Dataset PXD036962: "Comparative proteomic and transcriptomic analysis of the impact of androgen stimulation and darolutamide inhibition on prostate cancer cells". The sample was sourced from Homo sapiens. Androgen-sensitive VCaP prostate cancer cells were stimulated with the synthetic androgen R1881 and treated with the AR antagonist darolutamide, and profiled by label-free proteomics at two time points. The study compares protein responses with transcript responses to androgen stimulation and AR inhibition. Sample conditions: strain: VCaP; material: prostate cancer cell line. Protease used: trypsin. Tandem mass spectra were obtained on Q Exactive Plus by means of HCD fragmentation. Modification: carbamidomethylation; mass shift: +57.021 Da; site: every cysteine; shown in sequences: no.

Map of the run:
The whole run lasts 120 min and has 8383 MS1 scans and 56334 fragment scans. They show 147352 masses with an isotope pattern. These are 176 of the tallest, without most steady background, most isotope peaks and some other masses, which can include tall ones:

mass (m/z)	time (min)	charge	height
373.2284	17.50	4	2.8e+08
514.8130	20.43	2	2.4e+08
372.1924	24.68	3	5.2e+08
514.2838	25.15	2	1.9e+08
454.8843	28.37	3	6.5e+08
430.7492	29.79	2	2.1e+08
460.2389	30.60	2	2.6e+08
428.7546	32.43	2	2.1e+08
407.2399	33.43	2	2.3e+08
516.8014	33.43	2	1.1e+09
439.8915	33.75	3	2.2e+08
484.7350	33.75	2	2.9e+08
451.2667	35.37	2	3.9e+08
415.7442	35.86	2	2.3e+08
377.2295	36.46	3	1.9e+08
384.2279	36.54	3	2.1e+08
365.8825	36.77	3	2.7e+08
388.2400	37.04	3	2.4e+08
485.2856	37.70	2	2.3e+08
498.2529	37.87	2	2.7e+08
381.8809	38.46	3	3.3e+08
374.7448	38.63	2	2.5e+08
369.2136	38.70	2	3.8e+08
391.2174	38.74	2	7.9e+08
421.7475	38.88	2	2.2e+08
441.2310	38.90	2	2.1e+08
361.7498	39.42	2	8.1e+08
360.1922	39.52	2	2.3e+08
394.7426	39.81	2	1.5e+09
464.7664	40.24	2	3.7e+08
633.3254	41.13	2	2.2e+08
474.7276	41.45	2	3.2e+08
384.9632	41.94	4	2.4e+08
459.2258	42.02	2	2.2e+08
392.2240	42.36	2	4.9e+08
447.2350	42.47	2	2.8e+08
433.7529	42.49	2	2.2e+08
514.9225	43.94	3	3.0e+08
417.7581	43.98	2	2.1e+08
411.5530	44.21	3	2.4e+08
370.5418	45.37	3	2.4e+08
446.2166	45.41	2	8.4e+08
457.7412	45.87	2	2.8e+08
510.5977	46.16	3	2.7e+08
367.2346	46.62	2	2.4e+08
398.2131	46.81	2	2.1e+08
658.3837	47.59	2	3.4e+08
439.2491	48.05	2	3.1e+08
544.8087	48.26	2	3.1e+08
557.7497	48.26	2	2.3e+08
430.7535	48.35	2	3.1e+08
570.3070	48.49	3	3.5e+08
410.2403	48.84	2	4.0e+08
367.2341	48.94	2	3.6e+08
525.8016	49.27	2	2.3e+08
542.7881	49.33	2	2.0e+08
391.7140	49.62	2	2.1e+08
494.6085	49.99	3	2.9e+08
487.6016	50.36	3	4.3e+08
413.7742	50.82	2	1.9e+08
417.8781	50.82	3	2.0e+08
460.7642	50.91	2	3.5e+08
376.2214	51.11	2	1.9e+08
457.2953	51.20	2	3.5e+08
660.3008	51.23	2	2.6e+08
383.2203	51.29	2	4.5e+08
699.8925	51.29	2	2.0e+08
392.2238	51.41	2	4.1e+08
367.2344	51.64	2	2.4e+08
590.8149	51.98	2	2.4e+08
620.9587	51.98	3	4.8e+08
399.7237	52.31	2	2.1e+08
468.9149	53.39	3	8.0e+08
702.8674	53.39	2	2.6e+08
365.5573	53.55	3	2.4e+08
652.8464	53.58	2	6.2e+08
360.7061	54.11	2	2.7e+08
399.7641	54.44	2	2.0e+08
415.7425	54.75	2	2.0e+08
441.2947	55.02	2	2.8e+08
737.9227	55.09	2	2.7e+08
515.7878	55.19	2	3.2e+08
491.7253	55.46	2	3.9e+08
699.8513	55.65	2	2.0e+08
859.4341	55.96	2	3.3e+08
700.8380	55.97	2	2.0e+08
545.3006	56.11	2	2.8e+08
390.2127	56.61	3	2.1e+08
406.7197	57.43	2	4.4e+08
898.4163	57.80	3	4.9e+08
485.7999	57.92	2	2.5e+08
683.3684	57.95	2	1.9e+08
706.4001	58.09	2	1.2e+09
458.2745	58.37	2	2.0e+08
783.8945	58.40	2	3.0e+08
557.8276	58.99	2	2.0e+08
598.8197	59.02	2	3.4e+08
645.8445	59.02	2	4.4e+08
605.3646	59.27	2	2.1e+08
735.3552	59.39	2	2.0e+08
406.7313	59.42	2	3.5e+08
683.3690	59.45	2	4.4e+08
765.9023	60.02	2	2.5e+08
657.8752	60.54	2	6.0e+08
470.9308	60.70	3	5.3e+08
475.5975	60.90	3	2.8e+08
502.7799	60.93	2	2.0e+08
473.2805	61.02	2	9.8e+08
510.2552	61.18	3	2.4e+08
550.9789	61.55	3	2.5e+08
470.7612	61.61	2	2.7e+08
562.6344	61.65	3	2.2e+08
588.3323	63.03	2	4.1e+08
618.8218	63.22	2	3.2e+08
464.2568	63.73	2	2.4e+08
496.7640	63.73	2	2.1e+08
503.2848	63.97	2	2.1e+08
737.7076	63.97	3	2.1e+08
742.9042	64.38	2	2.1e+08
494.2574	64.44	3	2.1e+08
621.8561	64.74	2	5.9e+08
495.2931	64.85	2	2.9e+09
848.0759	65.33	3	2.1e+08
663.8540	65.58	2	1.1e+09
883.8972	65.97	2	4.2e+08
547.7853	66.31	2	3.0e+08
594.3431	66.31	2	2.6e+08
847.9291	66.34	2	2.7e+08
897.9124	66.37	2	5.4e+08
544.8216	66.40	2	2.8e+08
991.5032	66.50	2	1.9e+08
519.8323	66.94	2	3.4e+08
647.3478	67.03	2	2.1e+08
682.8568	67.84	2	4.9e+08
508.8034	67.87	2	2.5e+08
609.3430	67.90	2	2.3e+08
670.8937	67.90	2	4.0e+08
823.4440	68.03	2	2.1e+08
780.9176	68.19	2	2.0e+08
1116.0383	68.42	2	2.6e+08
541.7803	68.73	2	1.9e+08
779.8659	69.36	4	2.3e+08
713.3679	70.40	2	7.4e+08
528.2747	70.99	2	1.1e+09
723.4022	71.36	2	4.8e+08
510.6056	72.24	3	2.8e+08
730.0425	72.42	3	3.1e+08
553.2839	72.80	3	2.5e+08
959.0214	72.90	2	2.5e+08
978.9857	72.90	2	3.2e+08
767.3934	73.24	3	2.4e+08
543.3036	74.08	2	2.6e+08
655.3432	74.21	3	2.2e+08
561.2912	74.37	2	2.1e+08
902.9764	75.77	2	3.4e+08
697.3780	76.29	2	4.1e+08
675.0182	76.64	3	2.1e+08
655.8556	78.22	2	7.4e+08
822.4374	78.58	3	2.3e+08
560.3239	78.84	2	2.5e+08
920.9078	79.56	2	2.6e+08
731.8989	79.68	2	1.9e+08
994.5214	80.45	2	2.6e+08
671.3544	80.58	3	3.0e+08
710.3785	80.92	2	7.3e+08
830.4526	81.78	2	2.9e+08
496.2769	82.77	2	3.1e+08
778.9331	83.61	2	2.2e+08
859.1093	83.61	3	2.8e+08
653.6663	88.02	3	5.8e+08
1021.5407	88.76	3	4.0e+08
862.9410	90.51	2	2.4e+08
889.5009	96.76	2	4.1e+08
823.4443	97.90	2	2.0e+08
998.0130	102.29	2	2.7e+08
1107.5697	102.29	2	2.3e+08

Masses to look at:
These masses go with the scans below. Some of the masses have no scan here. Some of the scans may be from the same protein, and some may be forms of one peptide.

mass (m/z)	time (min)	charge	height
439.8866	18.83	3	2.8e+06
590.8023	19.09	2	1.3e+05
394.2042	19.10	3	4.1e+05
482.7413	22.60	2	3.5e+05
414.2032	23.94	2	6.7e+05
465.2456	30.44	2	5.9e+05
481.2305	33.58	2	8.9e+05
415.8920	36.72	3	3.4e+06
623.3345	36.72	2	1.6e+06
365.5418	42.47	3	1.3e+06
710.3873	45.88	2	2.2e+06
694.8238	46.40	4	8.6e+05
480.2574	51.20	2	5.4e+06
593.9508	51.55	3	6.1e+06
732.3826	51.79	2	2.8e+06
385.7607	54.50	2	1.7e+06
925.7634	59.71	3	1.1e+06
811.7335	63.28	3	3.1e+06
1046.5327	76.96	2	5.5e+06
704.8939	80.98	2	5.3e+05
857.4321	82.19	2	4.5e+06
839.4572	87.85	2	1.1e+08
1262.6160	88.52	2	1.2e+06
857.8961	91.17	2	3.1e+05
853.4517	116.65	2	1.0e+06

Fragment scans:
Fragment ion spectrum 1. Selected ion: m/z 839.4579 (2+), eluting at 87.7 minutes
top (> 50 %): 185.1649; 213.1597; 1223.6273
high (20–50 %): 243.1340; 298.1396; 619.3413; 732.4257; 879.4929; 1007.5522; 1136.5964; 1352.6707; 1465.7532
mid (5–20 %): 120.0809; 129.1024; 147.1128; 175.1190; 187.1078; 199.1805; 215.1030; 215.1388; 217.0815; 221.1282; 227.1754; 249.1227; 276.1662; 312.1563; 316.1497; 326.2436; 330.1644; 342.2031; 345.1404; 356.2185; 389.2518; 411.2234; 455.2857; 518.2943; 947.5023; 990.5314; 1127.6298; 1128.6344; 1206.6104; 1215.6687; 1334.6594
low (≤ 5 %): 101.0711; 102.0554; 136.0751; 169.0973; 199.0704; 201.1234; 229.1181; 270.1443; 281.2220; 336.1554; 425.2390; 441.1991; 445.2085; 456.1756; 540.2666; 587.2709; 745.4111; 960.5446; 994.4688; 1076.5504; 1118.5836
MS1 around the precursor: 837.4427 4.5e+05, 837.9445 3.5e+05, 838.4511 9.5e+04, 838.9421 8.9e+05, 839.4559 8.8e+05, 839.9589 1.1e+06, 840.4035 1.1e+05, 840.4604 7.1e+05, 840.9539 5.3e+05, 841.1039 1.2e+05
Interpreted peaks: 175.1190 [y1 +R] | 276.1662 [y2 +T] | 389.2518 [y3 +L] | 518.2943 [y4 +E] | 619.3413 [y5 +T] | 732.4257 [y6 +L] | 879.4929 [y7 +F] | 1007.5522 [y8 +Q] | 1136.5964 [y9 +E] | 1223.6273 [y10 +S] | 1352.6707 [y11 +E] | 1465.7532 [y12 +L] | 213.1597 [b2 +VL] | 326.2436 [b3 +L] | 455.2857 [b4 +E] | 990.5314 [y8-NH3] | 1118.5836 [y9-H2O] | 1206.6104 [y10-NH3] | 1334.6594 [y11-H2O] | 185.1649 [a2] | 199.0704 [internal ES-H2O] | 199.1805 [internal LL-CO] | 215.1388 [internal LT] | 217.0815 [internal ES] | 227.1754 [internal LL] | 243.1340 [internal LE] | 312.1563 [internal LES-H2O] | 330.1644 [internal LES] | 345.1404 [internal SEQ] | 356.2185 [internal LLE] | 101.0711 [immonium Q] | 102.0554 [immonium E] | 120.0809 [immonium F]
Sequence: VLLESEQFLTELTR
Conf.: 99%

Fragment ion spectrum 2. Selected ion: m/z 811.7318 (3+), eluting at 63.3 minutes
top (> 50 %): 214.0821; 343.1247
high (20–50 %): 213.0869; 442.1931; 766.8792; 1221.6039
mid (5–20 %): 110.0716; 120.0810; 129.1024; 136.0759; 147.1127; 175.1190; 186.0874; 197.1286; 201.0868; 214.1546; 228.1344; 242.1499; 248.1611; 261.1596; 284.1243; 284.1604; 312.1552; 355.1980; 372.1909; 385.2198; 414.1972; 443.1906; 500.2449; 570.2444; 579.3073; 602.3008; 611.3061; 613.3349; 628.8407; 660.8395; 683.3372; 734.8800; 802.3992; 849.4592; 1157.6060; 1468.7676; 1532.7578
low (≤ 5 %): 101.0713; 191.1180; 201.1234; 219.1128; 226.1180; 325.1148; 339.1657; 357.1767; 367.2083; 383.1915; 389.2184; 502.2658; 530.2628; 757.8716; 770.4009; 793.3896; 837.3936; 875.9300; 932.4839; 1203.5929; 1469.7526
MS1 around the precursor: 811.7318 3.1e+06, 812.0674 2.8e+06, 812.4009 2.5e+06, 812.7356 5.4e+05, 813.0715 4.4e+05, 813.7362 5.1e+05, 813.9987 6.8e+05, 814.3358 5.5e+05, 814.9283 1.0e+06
Interpreted peaks: 147.1127 [y1 +K] | 248.1611 [y2 +T] | 385.2198 [y3 +H] | 500.2449 [y4 +D] | 613.3349 [y5 +I] | 849.4592 [y7 +HV] | 1221.6039 [y10 +PQM(ox)] | 611.3061 [y10^2] | 660.8395 [y11^2 +V] | 1532.7578 [y13 +PD] | 766.8792 [y13^2] | 802.3992 [y14^2 +A] | 875.9300 [y15^2 +F] | 932.4839 [y16^2 +I] | 214.0821 [b3 +(fo)-GGA] | 343.1247 [b4 +E] | 442.1931 [b5 +V] | 683.3372 [b7 +QI] | 129.1024 [y1-H2O] | 367.2083 [y3-H2O] | 1157.6060 [y10-CH4SO] | 1203.5929 [y10-H2O] | 579.3073 [y10-CH4SO^2] | 602.3008 [y10-H2O^2] | 628.8407 [y11-CH4SO^2] | 734.8800 [y13-CH4SO^2] | 757.8716 [y13-H2O^2] | 770.4009 [y14-CH4SO^2] | 793.3896 [y14-H2O^2] | 325.1148 [b4-H2O] | 186.0874 [a3] | 414.1972 [a5] | 191.1180 [internal FA-CO] | 197.1286 [internal VP] | 201.0868 [internal AE] | 213.0869 [internal PD] | 214.1546 [internal QI-CO] | 219.1128 [internal FA] | 226.1180 [internal PQ] | 228.1344 [internal VQ] | 242.1499 [internal QI] | 261.1596 [internal IF] | 284.1243 [internal APD] | 312.1552 [internal PDV] | 339.1657 [internal EVQ-H2O] | 357.1767 [internal EVQ] | 383.1915 [internal APDV] | 389.2184 [internal QIF] | 101.0713 [immonium Q] | 110.0716 [immonium H] | 120.0810 [immonium F]
Sequence: (fo)-GGAEVQIFAPDVPQM(ox)HVIDHTK
Conf.: 90%

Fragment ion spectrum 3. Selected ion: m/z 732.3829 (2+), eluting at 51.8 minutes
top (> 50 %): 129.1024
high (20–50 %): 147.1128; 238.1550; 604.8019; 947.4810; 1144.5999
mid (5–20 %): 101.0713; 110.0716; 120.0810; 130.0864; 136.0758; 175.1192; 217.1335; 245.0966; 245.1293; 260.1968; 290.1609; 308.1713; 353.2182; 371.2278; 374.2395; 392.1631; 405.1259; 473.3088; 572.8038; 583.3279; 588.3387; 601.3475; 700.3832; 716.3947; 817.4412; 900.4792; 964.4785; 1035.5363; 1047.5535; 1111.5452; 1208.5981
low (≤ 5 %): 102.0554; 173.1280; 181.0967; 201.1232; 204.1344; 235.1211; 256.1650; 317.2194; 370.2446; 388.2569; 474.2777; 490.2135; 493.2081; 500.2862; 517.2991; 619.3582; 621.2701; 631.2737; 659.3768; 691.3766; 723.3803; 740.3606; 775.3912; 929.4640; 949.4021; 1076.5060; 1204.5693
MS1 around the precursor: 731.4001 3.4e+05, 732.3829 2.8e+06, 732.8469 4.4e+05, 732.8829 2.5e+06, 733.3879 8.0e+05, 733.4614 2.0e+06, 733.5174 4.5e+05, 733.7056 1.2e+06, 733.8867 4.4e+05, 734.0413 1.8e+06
Interpreted peaks: 147.1128 [y1 +K] | 260.1968 [y2 +I] | 388.2569 [y3 +Q] | 517.2991 [y4 +E] | 588.3387 [y5 +A] | 659.3768 [y6 +A] | 716.3947 [y7 +G] | 817.4412 [y8 +T] | 964.4785 [y9 +M(ox)] | 1111.5452 [y10 +F] | 1208.5981 [y11 +P] | 604.8019 [y11^2] | 256.1650 [b2 +(fo)-VK] | 353.2182 [b3 +P] | 500.2862 [b4 +F] | 1076.5060 [b10] | 1204.5693 [b11 +Q] | 129.1024 [y1-H2O] | 130.0864 [y1-NH3] | 370.2446 [y3-H2O] | 371.2278 [y3-NH3] | 900.4792 [y9-CH4SO] | 1047.5535 [y10-CH4SO] | 1144.5999 [y11-CH4SO] | 572.8038 [y11-CH4SO^2] | 238.1550 [b2-H2O] | 583.3279 [b5-CH4SO] | 929.4640 [b9-H2O] | 700.3832 [precursor-CH4SO^2] | 723.3803 [precursor-H2O^2] | 217.1335 [internal PF-CO] | 245.1293 [internal PF] | 392.1631 [internal PFM(ox)] | 493.2081 [internal PFM(ox)T] | 621.2701 [internal PFM(ox)TGA] | 101.0713 [immonium Q] | 102.0554 [immonium E] | 120.0810 [immonium F]
Sequence: (fo)-VKPFM(ox)TGAAEQIK
Conf.: 90%

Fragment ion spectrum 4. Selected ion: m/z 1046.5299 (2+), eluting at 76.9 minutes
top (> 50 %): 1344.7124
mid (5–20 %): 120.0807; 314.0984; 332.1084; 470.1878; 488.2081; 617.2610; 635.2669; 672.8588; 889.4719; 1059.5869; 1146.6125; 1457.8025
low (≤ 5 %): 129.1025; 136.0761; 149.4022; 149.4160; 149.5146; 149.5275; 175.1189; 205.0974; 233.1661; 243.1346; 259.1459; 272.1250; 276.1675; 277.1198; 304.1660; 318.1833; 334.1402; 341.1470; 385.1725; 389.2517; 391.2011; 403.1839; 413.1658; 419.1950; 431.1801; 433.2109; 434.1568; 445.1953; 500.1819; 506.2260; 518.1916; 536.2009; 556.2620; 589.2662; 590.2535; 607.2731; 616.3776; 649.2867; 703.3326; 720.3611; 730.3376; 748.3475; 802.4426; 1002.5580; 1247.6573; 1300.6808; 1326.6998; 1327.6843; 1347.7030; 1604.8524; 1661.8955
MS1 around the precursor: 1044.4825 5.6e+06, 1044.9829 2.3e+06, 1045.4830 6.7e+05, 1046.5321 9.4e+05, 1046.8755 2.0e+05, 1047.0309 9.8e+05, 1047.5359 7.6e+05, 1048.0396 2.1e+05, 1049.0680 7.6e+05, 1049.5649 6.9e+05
Interpreted peaks: 175.1189 [y1 +R] | 276.1675 [y2 +T] | 389.2517 [y3 +I] | 616.3776 [y5 +NL] | 802.4426 [y7 +GE] | 889.4719 [y8 +S] | 1002.5580 [y9 +L] | 1059.5869 [y10 +G] | 1146.6125 [y11 +S] | 1247.6573 [y12 +T] | 1344.7124 [y13 +P] | 672.8588 [y13^2] | 1457.8025 [y14 +I] | 1604.8524 [y15 +F] | 1661.8955 [y16 +G] | 332.1084 [b3 +ESD] | 431.1801 [b4 +V] | 635.2669 [b6 +GF] | 748.3475 [b7 +I] | 1326.6998 [y13-H2O] | 1327.6843 [y13-NH3] | 314.0984 [b3-H2O] | 413.1658 [b4-H2O] | 470.1878 [b5-H2O] | 617.2610 [b6-H2O] | 730.3376 [b7-H2O] | 403.1839 [a4] | 607.2731 [a6] | 720.3611 [a7] | 205.0974 [internal GF] | 272.1250 [internal DVG] | 304.1660 [internal VGF] | 318.1833 [internal GFI] | 419.1950 [internal DVGF] | 120.0807 [immonium F]
Sequence: ESDVGFIPTSGLSGENLITR
Conf.: 99%

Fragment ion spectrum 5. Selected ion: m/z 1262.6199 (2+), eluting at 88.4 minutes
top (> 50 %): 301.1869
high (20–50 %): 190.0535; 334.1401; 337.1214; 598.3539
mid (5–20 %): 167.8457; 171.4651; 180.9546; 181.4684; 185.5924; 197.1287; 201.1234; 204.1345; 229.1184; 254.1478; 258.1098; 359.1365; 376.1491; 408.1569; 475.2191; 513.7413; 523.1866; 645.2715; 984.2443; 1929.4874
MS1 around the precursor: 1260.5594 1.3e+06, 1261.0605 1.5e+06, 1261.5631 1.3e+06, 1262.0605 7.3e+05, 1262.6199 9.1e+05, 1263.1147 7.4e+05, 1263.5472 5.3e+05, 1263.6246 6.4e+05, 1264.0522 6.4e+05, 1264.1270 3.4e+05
Interpreted peaks: 204.1345 [y2 +GK] | 301.1869 [y3 +P] | 598.3539 [y6 +PTV] | 190.0535 [b1 +(ac)-M(ox)] | 337.1214 [b2 +F] | 408.1569 [b3 +A] | 523.1866 [b4 +D] | 197.1287 [internal VP] | 201.1234 [internal TV] | 229.1184 [internal DL] | 254.1478 [internal VPG] | 334.1401 [internal FAD]
Sequence: (ac)-M(ox)FADLDYDIEEDKLGIPTVPGK
Conf.: 90%

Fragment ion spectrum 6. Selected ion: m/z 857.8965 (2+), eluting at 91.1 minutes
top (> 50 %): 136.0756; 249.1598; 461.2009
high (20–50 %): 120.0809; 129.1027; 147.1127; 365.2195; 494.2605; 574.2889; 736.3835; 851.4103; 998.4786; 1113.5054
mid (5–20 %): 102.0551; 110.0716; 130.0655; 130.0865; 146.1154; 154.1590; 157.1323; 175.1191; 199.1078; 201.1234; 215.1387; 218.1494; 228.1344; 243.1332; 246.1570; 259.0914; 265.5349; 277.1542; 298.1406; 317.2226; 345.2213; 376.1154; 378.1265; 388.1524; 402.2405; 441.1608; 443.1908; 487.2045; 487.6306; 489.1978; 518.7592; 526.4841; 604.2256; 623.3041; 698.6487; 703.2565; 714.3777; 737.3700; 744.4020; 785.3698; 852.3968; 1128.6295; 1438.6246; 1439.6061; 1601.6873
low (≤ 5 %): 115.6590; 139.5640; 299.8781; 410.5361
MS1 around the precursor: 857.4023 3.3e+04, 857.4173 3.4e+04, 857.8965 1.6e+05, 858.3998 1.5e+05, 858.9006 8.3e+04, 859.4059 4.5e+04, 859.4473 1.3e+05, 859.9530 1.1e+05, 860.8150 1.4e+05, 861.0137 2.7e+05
Interpreted peaks: 147.1127 [y1 +K] | 218.1494 [y2 +A] | 365.2195 [y3 +F] | 494.2605 [y4 +E] | 623.3041 [y5 +E] | 736.3835 [y6 +I] | 851.4103 [y7 +D] | 998.4786 [y8 +F] | 1113.5054 [y9 +D] | 1438.6246 [y12 +D(-h2o)DI] | 1601.6873 [y13 +Y] | 277.1542 [b2 +LY] | 489.1978 [b4 +D(-h2o)D] | 129.1027 [y1-H2O] | 130.0865 [y1-NH3] | 201.1234 [y2-NH3] | 249.1598 [a2] | 461.2009 [a4] | 215.1387 [internal IE-CO] | 243.1332 [internal IE] | 259.0914 [internal EE] | 376.1154 [internal YD(-h2o)D] | 378.1265 [internal DFD] | 441.1608 [internal D(-h2o)DID] | 487.2045 [internal DIEE] | 102.0551 [immonium E] | 120.0809 [immonium F] | 136.0756 [immonium Y]
Sequence: LYD(-h2o)DIDFDIEEFAK
Conf.: 45%
Other possibilities: LYDD(-h2o)IDFDIEEFAK (45%)

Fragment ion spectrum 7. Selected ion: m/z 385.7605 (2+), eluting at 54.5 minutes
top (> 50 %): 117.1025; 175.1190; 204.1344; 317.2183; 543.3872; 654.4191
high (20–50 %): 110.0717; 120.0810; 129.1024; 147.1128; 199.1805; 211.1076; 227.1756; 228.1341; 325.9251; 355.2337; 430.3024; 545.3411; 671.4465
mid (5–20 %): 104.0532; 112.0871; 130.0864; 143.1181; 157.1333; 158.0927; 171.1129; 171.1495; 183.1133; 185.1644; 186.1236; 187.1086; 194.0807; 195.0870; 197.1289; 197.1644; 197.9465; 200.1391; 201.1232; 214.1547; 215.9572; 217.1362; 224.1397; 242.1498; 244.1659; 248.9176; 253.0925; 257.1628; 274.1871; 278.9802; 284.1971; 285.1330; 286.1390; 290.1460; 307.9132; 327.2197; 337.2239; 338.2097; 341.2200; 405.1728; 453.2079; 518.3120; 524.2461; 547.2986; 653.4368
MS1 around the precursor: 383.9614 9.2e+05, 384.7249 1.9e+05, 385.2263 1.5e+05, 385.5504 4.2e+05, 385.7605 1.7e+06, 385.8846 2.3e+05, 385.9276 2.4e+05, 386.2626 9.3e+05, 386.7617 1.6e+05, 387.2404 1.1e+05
Interpreted peaks: 147.1128 [y1 +K] | 204.1344 [y2 +G] | 317.2183 [y3 +L] | 430.3024 [y4 +L] | 543.3872 [y5 +L] | 671.4465 [y6 +Q] | 228.1341 [b2 +VQ] | 341.2200 [b3 +L] | 129.1024 [y1-H2O] | 130.0864 [y1-NH3] | 186.1236 [y2-H2O] | 187.1086 [y2-NH3] | 654.4191 [y6-NH3] | 211.1076 [b2-NH3] | 200.1391 [a2] | 284.1971 [internal LLG] | 355.2337 [internal QLL]
Sequence: VQLLLGK
Conf.: 98%

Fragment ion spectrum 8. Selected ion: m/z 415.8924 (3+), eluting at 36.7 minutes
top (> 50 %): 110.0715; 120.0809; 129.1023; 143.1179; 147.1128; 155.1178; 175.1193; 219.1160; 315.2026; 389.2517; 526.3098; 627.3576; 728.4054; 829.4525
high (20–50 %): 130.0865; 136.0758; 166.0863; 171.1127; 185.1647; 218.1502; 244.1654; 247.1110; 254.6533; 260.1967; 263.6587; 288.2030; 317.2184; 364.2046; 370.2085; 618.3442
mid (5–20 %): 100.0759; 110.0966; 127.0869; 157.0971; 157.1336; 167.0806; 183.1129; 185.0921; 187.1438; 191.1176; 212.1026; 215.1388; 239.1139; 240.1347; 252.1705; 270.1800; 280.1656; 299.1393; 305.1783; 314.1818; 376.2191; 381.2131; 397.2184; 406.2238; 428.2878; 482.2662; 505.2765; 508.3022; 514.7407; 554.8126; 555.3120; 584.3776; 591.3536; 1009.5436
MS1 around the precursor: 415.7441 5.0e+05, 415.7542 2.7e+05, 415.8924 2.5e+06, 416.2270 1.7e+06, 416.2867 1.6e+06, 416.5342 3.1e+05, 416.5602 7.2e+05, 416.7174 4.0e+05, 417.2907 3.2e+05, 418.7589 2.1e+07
Interpreted peaks: 175.1193 [y1 +R] | 288.2030 [y2 +L] | 389.2517 [y3 +T] | 526.3098 [y4 +H] | 263.6587 [y4^2] | 627.3576 [y5 +T] | 314.1818 [y5^2] | 728.4054 [y6 +T] | 829.4525 [y7 +T] | 247.1110 [b2 +M(ox)V] | 508.3022 [y4-H2O] | 254.6533 [y4-H2O^2] | 305.1783 [y5-H2O^2] | 406.2238 [y7-H2O^2] | 183.1129 [b2-CH4SO] | 240.1347 [b3-CH4SO] | 555.3120 [b6-CH4SO] | 219.1160 [a2] | 270.1800 [internal VGL] | 110.0715 [immonium H]
Sequence: M(ox)VGLTTTHTLR
Conf.: 99%

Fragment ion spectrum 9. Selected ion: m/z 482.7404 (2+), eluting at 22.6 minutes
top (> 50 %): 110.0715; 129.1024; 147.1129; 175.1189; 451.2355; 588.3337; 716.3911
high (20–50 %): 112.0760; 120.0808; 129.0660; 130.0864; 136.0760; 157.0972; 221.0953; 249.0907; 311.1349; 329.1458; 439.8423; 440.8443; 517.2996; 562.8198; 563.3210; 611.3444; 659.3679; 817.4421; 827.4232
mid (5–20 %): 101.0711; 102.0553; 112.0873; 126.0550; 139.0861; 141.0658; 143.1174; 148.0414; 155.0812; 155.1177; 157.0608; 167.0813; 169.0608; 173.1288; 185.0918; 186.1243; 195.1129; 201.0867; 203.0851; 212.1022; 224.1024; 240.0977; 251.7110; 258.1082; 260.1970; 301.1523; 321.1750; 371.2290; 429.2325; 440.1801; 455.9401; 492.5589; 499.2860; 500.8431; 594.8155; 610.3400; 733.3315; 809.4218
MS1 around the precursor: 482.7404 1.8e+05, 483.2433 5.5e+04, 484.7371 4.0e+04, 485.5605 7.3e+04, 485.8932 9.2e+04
Compared with scan 3, this peptide measures about 499.28 Da lighter. Shared peaks include scan 3's y1, y2, y4, y5, y6, y7 and y8.
Interpreted peaks: 147.1129 [y1 +K] | 260.1970 [y2 +I] | 517.2996 [y4 +EQ] | 588.3337 [y5 +A] | 659.3679 [y6 +A] | 716.3911 [y7 +G] | 817.4421 [y8 +T] | 249.0907 [b2 +M(ox)T] | 129.1024 [y1-H2O] | 130.0864 [y1-NH3] | 371.2290 [y3-NH3] | 499.2860 [y4-H2O] | 185.0918 [b2-CH4SO] | 221.0953 [a2] | 301.1523 [internal TGAA] | 311.1349 [internal AEQ-H2O] | 329.1458 [internal AEQ] | 101.0711 [immonium Q] | 102.0553 [immonium E]
Sequence: M(ox)TGAAEQIK
Conf.: 99%

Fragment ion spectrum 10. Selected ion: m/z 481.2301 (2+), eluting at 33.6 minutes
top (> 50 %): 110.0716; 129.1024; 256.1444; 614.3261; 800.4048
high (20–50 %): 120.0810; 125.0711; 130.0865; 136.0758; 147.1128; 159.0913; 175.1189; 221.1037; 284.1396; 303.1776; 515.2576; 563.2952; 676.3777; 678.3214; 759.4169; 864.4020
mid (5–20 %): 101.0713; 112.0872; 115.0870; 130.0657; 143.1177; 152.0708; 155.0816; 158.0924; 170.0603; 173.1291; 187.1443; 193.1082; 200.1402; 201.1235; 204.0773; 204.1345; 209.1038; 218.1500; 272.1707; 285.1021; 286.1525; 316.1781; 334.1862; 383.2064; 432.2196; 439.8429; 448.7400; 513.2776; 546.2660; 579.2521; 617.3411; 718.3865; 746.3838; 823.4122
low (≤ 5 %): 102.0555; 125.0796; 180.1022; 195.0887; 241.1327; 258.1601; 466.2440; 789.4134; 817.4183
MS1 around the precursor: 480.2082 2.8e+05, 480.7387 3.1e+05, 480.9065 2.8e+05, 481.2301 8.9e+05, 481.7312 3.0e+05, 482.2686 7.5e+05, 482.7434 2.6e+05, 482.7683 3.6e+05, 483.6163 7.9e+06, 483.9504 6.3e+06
Interpreted peaks: 175.1189 [y1 +R] | 303.1776 [y2 +Q] | 432.2196 [y3 +E] | 579.2521 [y4 +M(ox)] | 678.3214 [y5 +V] | 864.4020 [y6 +W] | 284.1396 [b2 +PW] | 383.2064 [b3 +V] | 158.0924 [y1-NH3] | 286.1525 [y2-NH3] | 515.2576 [y4-CH4SO] | 614.3261 [y5-CH4SO] | 800.4048 [y6-CH4SO] | 466.2440 [b4-CH4SO] | 256.1444 [a2] | 101.0713 [immonium Q] | 102.0555 [immonium E] | 112.0872 [immonium R-NH3] | 159.0913 [immonium W]
Sequence: PWVM(ox)EQR
Conf.: 99%

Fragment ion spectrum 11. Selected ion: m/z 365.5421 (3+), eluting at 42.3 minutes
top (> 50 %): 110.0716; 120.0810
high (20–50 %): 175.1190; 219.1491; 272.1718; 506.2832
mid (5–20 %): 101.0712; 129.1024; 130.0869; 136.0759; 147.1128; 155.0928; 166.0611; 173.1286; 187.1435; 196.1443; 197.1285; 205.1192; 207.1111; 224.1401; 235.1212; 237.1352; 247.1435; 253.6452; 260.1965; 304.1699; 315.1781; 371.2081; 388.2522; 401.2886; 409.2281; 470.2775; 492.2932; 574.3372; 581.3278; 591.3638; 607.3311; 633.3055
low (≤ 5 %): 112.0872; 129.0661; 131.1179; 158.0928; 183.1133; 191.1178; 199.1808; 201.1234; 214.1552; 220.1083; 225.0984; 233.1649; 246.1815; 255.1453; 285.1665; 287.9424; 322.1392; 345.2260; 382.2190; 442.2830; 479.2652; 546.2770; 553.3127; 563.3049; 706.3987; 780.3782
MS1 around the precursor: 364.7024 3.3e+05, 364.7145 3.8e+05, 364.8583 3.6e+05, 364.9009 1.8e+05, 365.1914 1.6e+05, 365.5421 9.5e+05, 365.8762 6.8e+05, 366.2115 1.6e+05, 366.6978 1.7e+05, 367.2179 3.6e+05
Interpreted peaks: 175.1190 [y1 +R] | 272.1718 [y2 +P] | 409.2281 [y3 +H] | 205.1192 [y3^2] | 506.2832 [y4 +P] | 253.6452 [y4^2] | 607.3311 [y5 +T] | 304.1699 [y5^2] | 706.3987 [y6 +V] | 158.0928 [y1-NH3] | 255.1453 [y2-NH3] | 224.1401 [b2-H2O] | 371.2081 [b3-H2O] | 470.2775 [b4-H2O] | 101.0712 [a1] | 214.1552 [a2] | 173.1286 [internal VT-CO] | 183.1133 [internal VT-H2O] | 201.1234 [internal VT] | 219.1491 [internal FV-CO] | 235.1212 [internal PH] | 247.1435 [internal FV] | 110.0716 [immonium H] | 112.0872 [immonium R-NH3] | 120.0810 [immonium F]
Sequence: QLFVTPHPR
Conf.: 99%

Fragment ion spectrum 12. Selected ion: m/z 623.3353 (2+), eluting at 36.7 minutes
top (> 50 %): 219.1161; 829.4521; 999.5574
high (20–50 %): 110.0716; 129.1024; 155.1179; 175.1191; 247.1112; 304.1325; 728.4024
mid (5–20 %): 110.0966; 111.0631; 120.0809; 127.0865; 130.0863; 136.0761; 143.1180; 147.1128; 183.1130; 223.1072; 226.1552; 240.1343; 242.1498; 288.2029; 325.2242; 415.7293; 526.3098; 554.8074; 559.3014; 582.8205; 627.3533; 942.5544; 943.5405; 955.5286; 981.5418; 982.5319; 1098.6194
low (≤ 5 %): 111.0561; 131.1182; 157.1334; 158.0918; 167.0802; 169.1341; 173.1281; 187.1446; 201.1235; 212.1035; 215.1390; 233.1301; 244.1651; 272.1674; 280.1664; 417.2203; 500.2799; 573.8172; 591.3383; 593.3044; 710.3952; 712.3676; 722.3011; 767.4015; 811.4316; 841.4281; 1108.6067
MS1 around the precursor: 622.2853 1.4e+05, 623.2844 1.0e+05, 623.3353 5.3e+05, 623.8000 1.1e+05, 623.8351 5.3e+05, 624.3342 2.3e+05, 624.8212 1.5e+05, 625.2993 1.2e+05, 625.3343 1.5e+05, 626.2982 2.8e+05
The same neutral mass as scan 8, at another charge and at about the same time. Recurring here: scan 8's b2, y1, y2, y4, y5, y6 and y7.
Interpreted peaks: 175.1191 [y1 +R] | 288.2029 [y2 +L] | 526.3098 [y4 +HT] | 627.3533 [y5 +T] | 728.4024 [y6 +T] | 829.4521 [y7 +T] | 999.5574 [y9 +GL] | 500.2799 [y9^2] | 1098.6194 [y10 +V] | 247.1112 [b2 +M(ox)V] | 304.1325 [b3 +G] | 417.2203 [b4 +L] | 158.0918 [y1-NH3] | 710.3952 [y6-H2O] | 981.5418 [y9-H2O] | 982.5319 [y9-NH3] | 183.1130 [b2-CH4SO] | 240.1343 [b3-CH4SO] | 219.1161 [a2] | 591.3383 [precursor-CH4SO^2] | 187.1446 [internal LT-CO] | 215.1390 [internal LT] | 110.0716 [immonium H]
Sequence: M(ox)VGLTTTHTLR
Conf.: 99%

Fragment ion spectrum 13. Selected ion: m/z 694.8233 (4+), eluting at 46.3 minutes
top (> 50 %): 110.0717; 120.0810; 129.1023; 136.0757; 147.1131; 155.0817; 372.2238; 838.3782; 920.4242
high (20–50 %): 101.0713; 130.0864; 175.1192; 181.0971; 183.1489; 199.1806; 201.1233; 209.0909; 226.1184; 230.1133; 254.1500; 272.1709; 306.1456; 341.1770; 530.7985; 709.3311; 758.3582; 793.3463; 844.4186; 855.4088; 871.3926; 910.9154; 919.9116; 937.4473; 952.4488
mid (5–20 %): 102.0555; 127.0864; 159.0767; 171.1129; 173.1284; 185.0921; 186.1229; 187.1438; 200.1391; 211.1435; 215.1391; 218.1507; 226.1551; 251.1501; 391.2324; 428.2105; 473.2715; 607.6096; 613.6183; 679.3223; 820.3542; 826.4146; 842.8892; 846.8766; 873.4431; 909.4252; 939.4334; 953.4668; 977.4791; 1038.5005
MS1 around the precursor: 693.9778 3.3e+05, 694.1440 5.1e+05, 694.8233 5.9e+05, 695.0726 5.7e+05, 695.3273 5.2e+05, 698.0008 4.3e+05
Interpreted peaks: 147.1131 [y1 +K] | 372.2238 [y3 +PQ] | 473.2715 [y4 +T] | 844.4186 [y7 +SFH] | 1038.5005 [y9 +GH] | 793.3463 [y14^2] | 842.8892 [y15^2 +V] | 871.3926 [y16^2 +G] | 919.9116 [y17^2 +P] | 613.6183 [y17^3] | 709.3311 [b6] | 838.3782 [b7 +E] | 937.4473 [b8 +V] | 129.1023 [y1-H2O] | 130.0864 [y1-NH3] | 826.4146 [y7-H2O] | 910.9154 [y17-H2O^2] | 120.0810 [b2-H2O^2] | 341.1770 [b3-NH3] | 820.3542 [b7-H2O] | 873.4431 [b8-CH4SO] | 920.4242 [b8-NH3] | 127.0864 [internal PG-CO] | 155.0817 [internal PG] | 226.1184 [internal PQ] | 230.1133 [internal QT] | 254.1500 [internal VPG] | 428.2105 [internal PGVSS] | 101.0713 [immonium Q] | 102.0555 [immonium E] | 110.0717 [immonium H]
Sequence: KQTM(ox)GFEVPGVSSEEN(deam)GHSFHTPQK isolated at M+1
Conf.: 90%

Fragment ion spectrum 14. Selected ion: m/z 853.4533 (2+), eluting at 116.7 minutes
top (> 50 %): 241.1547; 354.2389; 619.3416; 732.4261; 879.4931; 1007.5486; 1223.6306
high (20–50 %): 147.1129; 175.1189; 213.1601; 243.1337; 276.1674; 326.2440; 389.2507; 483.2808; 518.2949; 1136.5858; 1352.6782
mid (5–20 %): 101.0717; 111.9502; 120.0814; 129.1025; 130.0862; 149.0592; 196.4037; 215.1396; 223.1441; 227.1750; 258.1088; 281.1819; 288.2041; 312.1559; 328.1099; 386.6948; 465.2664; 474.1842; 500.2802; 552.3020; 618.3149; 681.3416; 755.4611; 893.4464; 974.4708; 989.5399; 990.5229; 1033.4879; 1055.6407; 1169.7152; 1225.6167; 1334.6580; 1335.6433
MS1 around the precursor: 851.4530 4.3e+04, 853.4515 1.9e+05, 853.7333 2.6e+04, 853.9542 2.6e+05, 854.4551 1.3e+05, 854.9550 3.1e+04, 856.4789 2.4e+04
Compared with scan 1, the neutral mass is about 27.99 Da heavier. Recurring here: that scan's y4, y5, y6, y7, y8, y9, y10 and y11. Shifted by that mass: scan 1's b2 to 241.1547, b3 to 354.2389, b4 to 483.2808.
Interpreted peaks: 175.1189 [y1 +R] | 276.1674 [y2 +T] | 389.2507 [y3 +L] | 518.2949 [y4 +E] | 619.3416 [y5 +T] | 732.4261 [y6 +L] | 879.4931 [y7 +F] | 1007.5486 [y8 +Q] | 1136.5858 [y9 +E] | 1223.6306 [y10 +S] | 1352.6782 [y11 +E] | 241.1547 [b2 +(fo)-VL] | 354.2389 [b3 +L] | 483.2808 [b4 +E] | 500.2802 [y4-H2O] | 989.5399 [y8-H2O] | 990.5229 [y8-NH3] | 1334.6580 [y11-H2O] | 1335.6433 [y11-NH3] | 223.1441 [b2-H2O] | 465.2664 [b4-H2O] | 552.3020 [b5-H2O] | 681.3416 [b6-H2O] | 213.1601 [a2] | 326.2440 [a3] | 215.1396 [internal LT] | 227.1750 [internal LL] | 243.1337 [internal LE] | 258.1088 [internal EQ] | 474.1842 [internal ESEQ] | 101.0717 [immonium Q] | 120.0814 [immonium F]
Sequence: (fo)-VLLESEQFLTELTR
Conf.: 90%

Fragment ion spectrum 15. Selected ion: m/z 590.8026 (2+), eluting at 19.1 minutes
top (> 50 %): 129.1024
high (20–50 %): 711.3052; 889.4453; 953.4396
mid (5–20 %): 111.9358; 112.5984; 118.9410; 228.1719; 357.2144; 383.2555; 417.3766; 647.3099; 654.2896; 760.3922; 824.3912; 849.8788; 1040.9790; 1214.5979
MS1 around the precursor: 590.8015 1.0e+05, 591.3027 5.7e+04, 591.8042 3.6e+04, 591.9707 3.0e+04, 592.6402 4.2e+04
Interpreted peaks: 654.2896 [y6] | 711.3052 [y7 +G] | 824.3912 [y8 +I] | 953.4396 [y9 +E] | 228.1719 [b2 +VK] | 357.2144 [b3 +E] | 647.3099 [y7-CH4SO] | 760.3922 [y8-CH4SO] | 889.4453 [y9-CH4SO]
Sequence: VKEIGSTM(ox)SGR
Conf.: 90%

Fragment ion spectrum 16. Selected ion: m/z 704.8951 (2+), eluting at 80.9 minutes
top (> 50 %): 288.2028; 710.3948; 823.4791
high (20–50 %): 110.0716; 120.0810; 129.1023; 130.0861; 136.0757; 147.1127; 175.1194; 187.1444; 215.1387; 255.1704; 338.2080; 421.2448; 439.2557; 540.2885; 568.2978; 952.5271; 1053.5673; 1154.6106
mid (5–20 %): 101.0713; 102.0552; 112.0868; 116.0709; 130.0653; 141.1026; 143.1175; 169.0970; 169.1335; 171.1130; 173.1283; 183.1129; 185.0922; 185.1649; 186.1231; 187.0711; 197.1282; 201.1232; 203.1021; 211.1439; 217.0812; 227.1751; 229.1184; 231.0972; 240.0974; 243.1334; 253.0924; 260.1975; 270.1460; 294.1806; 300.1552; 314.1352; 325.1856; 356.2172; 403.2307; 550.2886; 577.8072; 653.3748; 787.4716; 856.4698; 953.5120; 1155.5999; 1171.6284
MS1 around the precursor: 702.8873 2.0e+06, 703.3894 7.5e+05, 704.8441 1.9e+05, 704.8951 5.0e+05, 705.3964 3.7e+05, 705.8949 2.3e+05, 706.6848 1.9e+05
Interpreted peaks: 175.1194 [y1 +R] | 288.2028 [y2 +L] | 403.2307 [y3 +D] | 540.2885 [y4 +H] | 653.3748 [y5 +L] | 710.3948 [y6 +G] | 823.4791 [y7 +I] | 952.5271 [y8 +E] | 1053.5673 [y9 +T] | 1154.6106 [y10 +T] | 577.8072 [y10^2] | 255.1704 [b2 +(fo)-IL] | 356.2172 [b3 +T] | 338.2080 [b3-H2O] | 439.2557 [b4-H2O] | 568.2978 [b5-H2O] | 227.1751 [a2] | 143.1175 [internal IG-CO] | 171.1130 [internal IG] | 185.0922 [internal TT-H2O] | 187.1444 [internal LT-CO] | 197.1282 [internal LT-H2O] | 201.1232 [internal DL-CO] | 203.1021 [internal TT] | 215.1387 [internal LT] | 229.1184 [internal DL] | 231.0972 [internal TE] | 243.1334 [internal EI] | 253.0924 [internal HD] | 300.1552 [internal EIG] | 102.0552 [immonium E] | 110.0716 [immonium H] | 112.0868 [immonium R-NH3]
Sequence: (fo)-ILTTEIGLHDLR
Conf.: 85%

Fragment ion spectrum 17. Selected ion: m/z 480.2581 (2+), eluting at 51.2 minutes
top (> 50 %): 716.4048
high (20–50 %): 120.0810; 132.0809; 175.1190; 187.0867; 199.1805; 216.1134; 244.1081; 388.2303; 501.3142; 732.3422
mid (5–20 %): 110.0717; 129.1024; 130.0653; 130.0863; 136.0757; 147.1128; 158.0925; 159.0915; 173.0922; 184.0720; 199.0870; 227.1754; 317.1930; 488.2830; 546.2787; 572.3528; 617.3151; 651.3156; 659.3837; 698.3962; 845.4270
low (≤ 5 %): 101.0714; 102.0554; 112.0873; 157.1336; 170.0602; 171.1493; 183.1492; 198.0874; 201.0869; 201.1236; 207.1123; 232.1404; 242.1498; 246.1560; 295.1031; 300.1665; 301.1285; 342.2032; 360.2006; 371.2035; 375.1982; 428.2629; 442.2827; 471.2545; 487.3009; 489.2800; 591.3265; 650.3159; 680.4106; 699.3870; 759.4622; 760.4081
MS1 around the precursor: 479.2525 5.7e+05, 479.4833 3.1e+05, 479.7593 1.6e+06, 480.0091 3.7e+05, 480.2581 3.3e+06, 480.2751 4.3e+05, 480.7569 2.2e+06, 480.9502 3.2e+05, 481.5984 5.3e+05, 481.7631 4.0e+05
Interpreted peaks: 175.1190 [y1 +R] | 246.1560 [y2 +A] | 317.1930 [y3 +A] | 388.2303 [y4 +A] | 501.3142 [y5 +L] | 572.3528 [y6 +A] | 659.3837 [y7 +S] | 716.4048 [y8 +G] | 244.1081 [b2 +GW] | 301.1285 [b3 +G] | 158.0925 [y1-NH3] | 300.1665 [y3-NH3] | 371.2035 [y4-NH3] | 698.3962 [y8-H2O] | 216.1134 [a2] | 471.2545 [precursor-H2O^2] | 112.0873 [immonium R-NH3] | 159.0915 [immonium W]
Sequence: GWGSALAAAR
Conf.: 99%

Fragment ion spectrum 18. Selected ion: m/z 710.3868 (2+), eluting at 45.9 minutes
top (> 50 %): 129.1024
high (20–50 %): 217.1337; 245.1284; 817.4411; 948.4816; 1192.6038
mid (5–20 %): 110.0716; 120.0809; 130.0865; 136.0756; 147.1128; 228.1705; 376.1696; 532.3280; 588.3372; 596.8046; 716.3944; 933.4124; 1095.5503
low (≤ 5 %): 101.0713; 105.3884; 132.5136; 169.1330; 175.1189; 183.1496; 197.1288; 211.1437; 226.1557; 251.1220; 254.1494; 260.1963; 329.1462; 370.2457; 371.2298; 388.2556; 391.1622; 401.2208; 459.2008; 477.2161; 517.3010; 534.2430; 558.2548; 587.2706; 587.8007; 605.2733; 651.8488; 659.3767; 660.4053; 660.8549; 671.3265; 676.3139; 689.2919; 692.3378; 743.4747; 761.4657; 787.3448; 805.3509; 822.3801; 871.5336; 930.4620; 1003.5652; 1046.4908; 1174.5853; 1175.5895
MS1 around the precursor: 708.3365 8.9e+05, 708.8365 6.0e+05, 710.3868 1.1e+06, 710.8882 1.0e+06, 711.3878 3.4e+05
Compared with scan 3, this peptide measures about 43.99 Da lighter. Recurring here: that scan's y1, y2, y3, y4, y5, y6, y7 and y8.
Interpreted peaks: 147.1128 [y1 +K] | 260.1963 [y2 +I] | 388.2556 [y3 +Q] | 517.3010 [y4 +E] | 588.3372 [y5 +A] | 659.3767 [y6 +A] | 716.3944 [y7 +G] | 817.4411 [y8 +T] | 948.4816 [y9 +M] | 1095.5503 [y10 +F] | 1192.6038 [y11 +P] | 596.8046 [y11^2] | 660.8549 [y12^2 +K] | 228.1705 [b2 +VK] | 129.1024 [y1-H2O] | 130.0865 [y1-NH3] | 370.2457 [y3-H2O] | 371.2298 [y3-NH3] | 1174.5853 [y11-H2O] | 587.8007 [y11-H2O^2] | 651.8488 [y12-H2O^2] | 211.1437 [b2-NH3] | 217.1337 [internal PF-CO] | 226.1557 [internal KP] | 245.1284 [internal PF] | 329.1462 [internal AEQ] | 376.1696 [internal PFM] | 477.2161 [internal PFMT] | 605.2733 [internal PFMTGA] | 101.0713 [immonium Q] | 120.0809 [immonium F] | 1175.5895 [y11-H2O iso1]
Sequence: VKPFMTGAAEQIK
Conf.: 99%

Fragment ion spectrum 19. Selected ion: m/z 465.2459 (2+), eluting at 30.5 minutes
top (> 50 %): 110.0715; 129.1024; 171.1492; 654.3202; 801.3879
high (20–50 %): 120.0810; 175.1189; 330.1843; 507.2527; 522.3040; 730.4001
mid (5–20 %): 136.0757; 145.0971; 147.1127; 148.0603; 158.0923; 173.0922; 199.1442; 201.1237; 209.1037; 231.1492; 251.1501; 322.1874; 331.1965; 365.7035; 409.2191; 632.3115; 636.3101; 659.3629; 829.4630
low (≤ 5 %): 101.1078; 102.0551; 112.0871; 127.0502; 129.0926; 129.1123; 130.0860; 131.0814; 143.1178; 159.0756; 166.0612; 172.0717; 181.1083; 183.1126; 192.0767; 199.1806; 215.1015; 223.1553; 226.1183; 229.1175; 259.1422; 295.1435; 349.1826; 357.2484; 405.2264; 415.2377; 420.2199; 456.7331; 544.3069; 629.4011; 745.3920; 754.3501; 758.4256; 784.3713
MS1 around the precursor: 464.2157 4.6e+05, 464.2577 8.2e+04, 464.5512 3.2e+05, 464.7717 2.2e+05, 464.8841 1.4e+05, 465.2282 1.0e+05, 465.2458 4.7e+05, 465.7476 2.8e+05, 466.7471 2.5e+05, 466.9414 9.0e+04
Interpreted peaks: 175.1189 [y1 +R] | 349.1826 [y3 +SS] | 420.2199 [y4 +A] | 507.2527 [y5 +S] | 654.3202 [y6 +F] | 801.3879 [y7 +F] | 158.0923 [y1-NH3] | 636.3101 [y6-H2O] | 259.1422 [b2-NH3] | 405.2264 [b3-H2O] | 101.1078 [a1] | 456.7331 [precursor-NH3^2] | 112.0871 [immonium R-NH3] | 120.0810 [immonium F] | 129.1123 [immonium R]
Sequence: KFFSASSR
Conf.: 99%
Probable co-eluting peptide: VVAHLYAR (2+), giving 199.1442 [b2] | 409.2191 [y3] | 522.3040 [y4] | 659.3629 [y5] | 730.4001 [y6] | 829.4630 [y7]

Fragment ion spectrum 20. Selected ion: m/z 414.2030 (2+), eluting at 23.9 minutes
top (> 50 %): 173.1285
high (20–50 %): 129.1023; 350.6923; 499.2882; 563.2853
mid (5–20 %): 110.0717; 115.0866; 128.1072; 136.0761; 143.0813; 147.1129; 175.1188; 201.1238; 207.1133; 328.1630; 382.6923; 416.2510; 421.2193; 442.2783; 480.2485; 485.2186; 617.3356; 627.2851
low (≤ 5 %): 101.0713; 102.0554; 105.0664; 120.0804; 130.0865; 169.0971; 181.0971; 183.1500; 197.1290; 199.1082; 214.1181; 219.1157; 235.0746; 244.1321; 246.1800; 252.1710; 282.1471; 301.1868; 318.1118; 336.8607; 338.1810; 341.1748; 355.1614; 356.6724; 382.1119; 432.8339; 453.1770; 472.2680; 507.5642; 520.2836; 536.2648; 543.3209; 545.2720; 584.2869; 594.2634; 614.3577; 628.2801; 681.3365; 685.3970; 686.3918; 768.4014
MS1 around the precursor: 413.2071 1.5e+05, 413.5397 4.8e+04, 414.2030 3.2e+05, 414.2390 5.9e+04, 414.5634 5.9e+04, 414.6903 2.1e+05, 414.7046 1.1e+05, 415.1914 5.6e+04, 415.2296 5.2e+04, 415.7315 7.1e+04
Interpreted peaks: 147.1129 [y1 +K] | 246.1800 [y2 +V] | 480.2485 [y4 +SM(ox)] | 627.2851 [y5 +M(ox)] | 201.1238 [b2 +SI] | 129.1023 [y1-H2O] | 130.0865 [y1-NH3] | 416.2510 [y4-CH4SO] | 563.2853 [y5-CH4SO] | 173.1285 [a2] | 382.1119 [internal M(ox)SM(ox)]
Sequence: SIM(ox)SM(ox)VK
Conf.: 95%

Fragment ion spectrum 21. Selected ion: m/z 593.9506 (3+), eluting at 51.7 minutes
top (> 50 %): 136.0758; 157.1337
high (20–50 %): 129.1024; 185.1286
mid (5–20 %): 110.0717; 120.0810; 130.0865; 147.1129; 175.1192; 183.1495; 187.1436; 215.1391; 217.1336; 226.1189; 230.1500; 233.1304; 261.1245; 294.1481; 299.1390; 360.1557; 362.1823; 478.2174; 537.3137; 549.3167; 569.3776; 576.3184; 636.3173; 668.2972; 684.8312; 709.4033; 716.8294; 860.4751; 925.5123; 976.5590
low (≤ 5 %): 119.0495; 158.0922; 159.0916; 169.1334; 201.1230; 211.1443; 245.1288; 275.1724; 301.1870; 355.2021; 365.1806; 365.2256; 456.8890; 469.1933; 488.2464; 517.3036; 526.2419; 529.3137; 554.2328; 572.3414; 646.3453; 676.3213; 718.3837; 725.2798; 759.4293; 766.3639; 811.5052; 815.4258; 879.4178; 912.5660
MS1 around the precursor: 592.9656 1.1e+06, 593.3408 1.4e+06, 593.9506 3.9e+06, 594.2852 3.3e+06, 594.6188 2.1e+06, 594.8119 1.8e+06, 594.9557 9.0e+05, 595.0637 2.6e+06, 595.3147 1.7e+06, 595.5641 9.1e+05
Interpreted peaks: 147.1129 [y1 +K] | 294.1481 [y2 +M(ox)] | 365.1806 [y3 +A] | 879.4178 [y8] | 668.2972 [y12^2] | 716.8294 [y13^2 +P] | 185.1286 [b2 +AI] | 129.1024 [y1-H2O] | 130.0865 [y1-NH3] | 230.1500 [y2-CH4SO] | 301.1870 [y3-CH4SO] | 572.3414 [y6-CH4SO] | 815.4258 [y8-CH4SO] | 684.8312 [y13-CH4SO^2] | 157.1337 [a2] | 187.1436 [internal TL-CO] | 215.1391 [internal TL] | 217.1336 [internal PF-CO] | 233.1304 [internal YP-CO] | 245.1288 [internal PF] | 261.1245 [internal YP] | 360.1557 [internal PFD] | 554.2328 [internal PFDGH] | 110.0717 [immonium H] | 120.0810 [immonium F] | 136.0758 [immonium Y]
Sequence: AIYPFDGHNEGTLAM(ox)K
Conf.: 90%

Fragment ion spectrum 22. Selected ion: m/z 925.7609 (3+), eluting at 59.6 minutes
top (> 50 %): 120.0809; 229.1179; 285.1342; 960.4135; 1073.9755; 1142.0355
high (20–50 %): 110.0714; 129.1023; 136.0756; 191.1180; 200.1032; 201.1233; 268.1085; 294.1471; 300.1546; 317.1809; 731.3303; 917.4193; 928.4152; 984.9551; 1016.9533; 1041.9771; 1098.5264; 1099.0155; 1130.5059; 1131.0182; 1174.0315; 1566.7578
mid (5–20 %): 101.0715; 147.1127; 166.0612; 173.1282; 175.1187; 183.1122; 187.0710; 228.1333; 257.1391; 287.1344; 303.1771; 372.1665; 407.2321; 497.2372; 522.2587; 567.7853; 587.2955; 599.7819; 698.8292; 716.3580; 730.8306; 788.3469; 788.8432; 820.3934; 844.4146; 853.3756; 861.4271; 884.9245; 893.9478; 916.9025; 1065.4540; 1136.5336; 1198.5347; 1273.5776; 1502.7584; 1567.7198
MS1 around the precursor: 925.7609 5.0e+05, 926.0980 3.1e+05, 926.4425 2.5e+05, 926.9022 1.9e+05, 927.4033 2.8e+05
Interpreted peaks: 175.1187 [y1 +R] | 599.7819 [y10^2] | 730.8306 [y12^2 +FD] | 788.3469 [y13^2 +D] | 916.9025 [y15^2 +QE] | 960.4135 [y16^2 +S] | 1016.9533 [y17^2 +L] | 1073.9755 [y18^2 +N] | 1130.5059 [y19^2 +L] | 1174.0315 [y20^2 +S] | 1273.5776 [y22^2 +AQ] | 229.1179 [b2 +LD] | 300.1546 [b3 +A] | 567.7853 [y10-CH4SO^2] | 698.8292 [y12-CH4SO^2] | 928.4152 [y16-CH4SO^2] | 984.9551 [y17-CH4SO^2] | 1041.9771 [y18-CH4SO^2] | 1065.4540 [y18-NH3^2] | 1142.0355 [y20-CH4SO^2] | 497.2372 [b5-H2O] | 201.1233 [a2] | 287.1344 [internal AQS] | 101.0715 [immonium Q] | 120.0809 [immonium F] | 136.0756 [immonium Y] | 731.3303 [y12^2 iso1] | 788.8432 [y13^2 iso1]
Sequence: LDAQSLNLSQEDFDRYM(ox)SGQTSPR isolated at M+1
Conf.: 98%

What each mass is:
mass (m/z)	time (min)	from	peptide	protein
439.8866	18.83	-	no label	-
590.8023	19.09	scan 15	VKEIGSTM(ox)SGR	SAP18
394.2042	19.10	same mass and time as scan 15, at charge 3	VKEIGSTM(ox)SGR	SAP18
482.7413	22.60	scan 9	M(ox)TGAAEQIK	TPT1 (or a close relative)
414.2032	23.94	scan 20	SIM(ox)SM(ox)VK	OGA
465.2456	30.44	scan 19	KFFSASSR	RABGEF1
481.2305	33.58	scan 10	PWVM(ox)EQR	OGA
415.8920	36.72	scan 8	M(ox)VGLTTTHTLR	EPM2AIP1
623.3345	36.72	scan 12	M(ox)VGLTTTHTLR	EPM2AIP1
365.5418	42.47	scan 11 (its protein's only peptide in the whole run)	QLFVTPHPR	NSMAF (rests on one peptide)
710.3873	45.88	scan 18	VKPFMTGAAEQIK	TPT1 (or a close relative)
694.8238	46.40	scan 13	KQTM(ox)GFEVPGVSSEEN(deam)GHSFHTPQK isolated at M+1	HBS1L
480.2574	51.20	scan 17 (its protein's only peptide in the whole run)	GWGSALAAAR	CERS1 (rests on one peptide)
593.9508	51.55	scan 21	AIYPFDGHNEGTLAM(ox)K	FNBP1L
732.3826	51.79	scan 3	(fo)-VKPFM(ox)TGAAEQIK	TPT1 (or a close relative)
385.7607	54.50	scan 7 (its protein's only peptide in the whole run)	VQLLLGK	POLR3D (rests on one peptide)
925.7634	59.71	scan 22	LDAQSLNLSQEDFDRYM(ox)SGQTSPR isolated at M+1	RABGEF1
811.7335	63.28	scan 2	(fo)-GGAEVQIFAPDVPQM(ox)HVIDHTK	GATD3
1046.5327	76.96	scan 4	ESDVGFIPTSGLSGENLITR	HBS1L
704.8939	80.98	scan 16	(fo)-ILTTEIGLHDLR	ABCC4
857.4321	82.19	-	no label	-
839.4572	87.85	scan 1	VLLESEQFLTELTR	SRP14
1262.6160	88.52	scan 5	(ac)-M(ox)FADLDYDIEEDKLGIPTVPGK	PICK1
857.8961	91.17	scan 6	LYD(-h2o)DIDFDIEEFAK (site uncertain)	CNDP2
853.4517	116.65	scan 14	(fo)-VLLESEQFLTELTR	SRP14

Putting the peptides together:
- Scans 3, 9 and 18: 2 peptides of Translationally-controlled tumor protein (TPT1, P13693). These scans cover residues 111-123 of its 172 residues. Each could also come from a close relative.
- Scans 4 and 13: 2 peptides of HBS1-like protein (HBS1L, Q9Y450). These scans cover residues 171-195 and 436-455 of its 684 residues.
- Scans 10 and 20: 2 peptides of Protein O-GlcNAcase (OGA, O60502). These scans cover residues 72-78 and 649-655 of its 916 residues.
- Scans 19 and 22: 2 peptides of Rab5 GDP/GTP exchange factor (RABGEF1, Q9UJ41). These scans cover residues 103-110 and 369-392 of its 491 residues.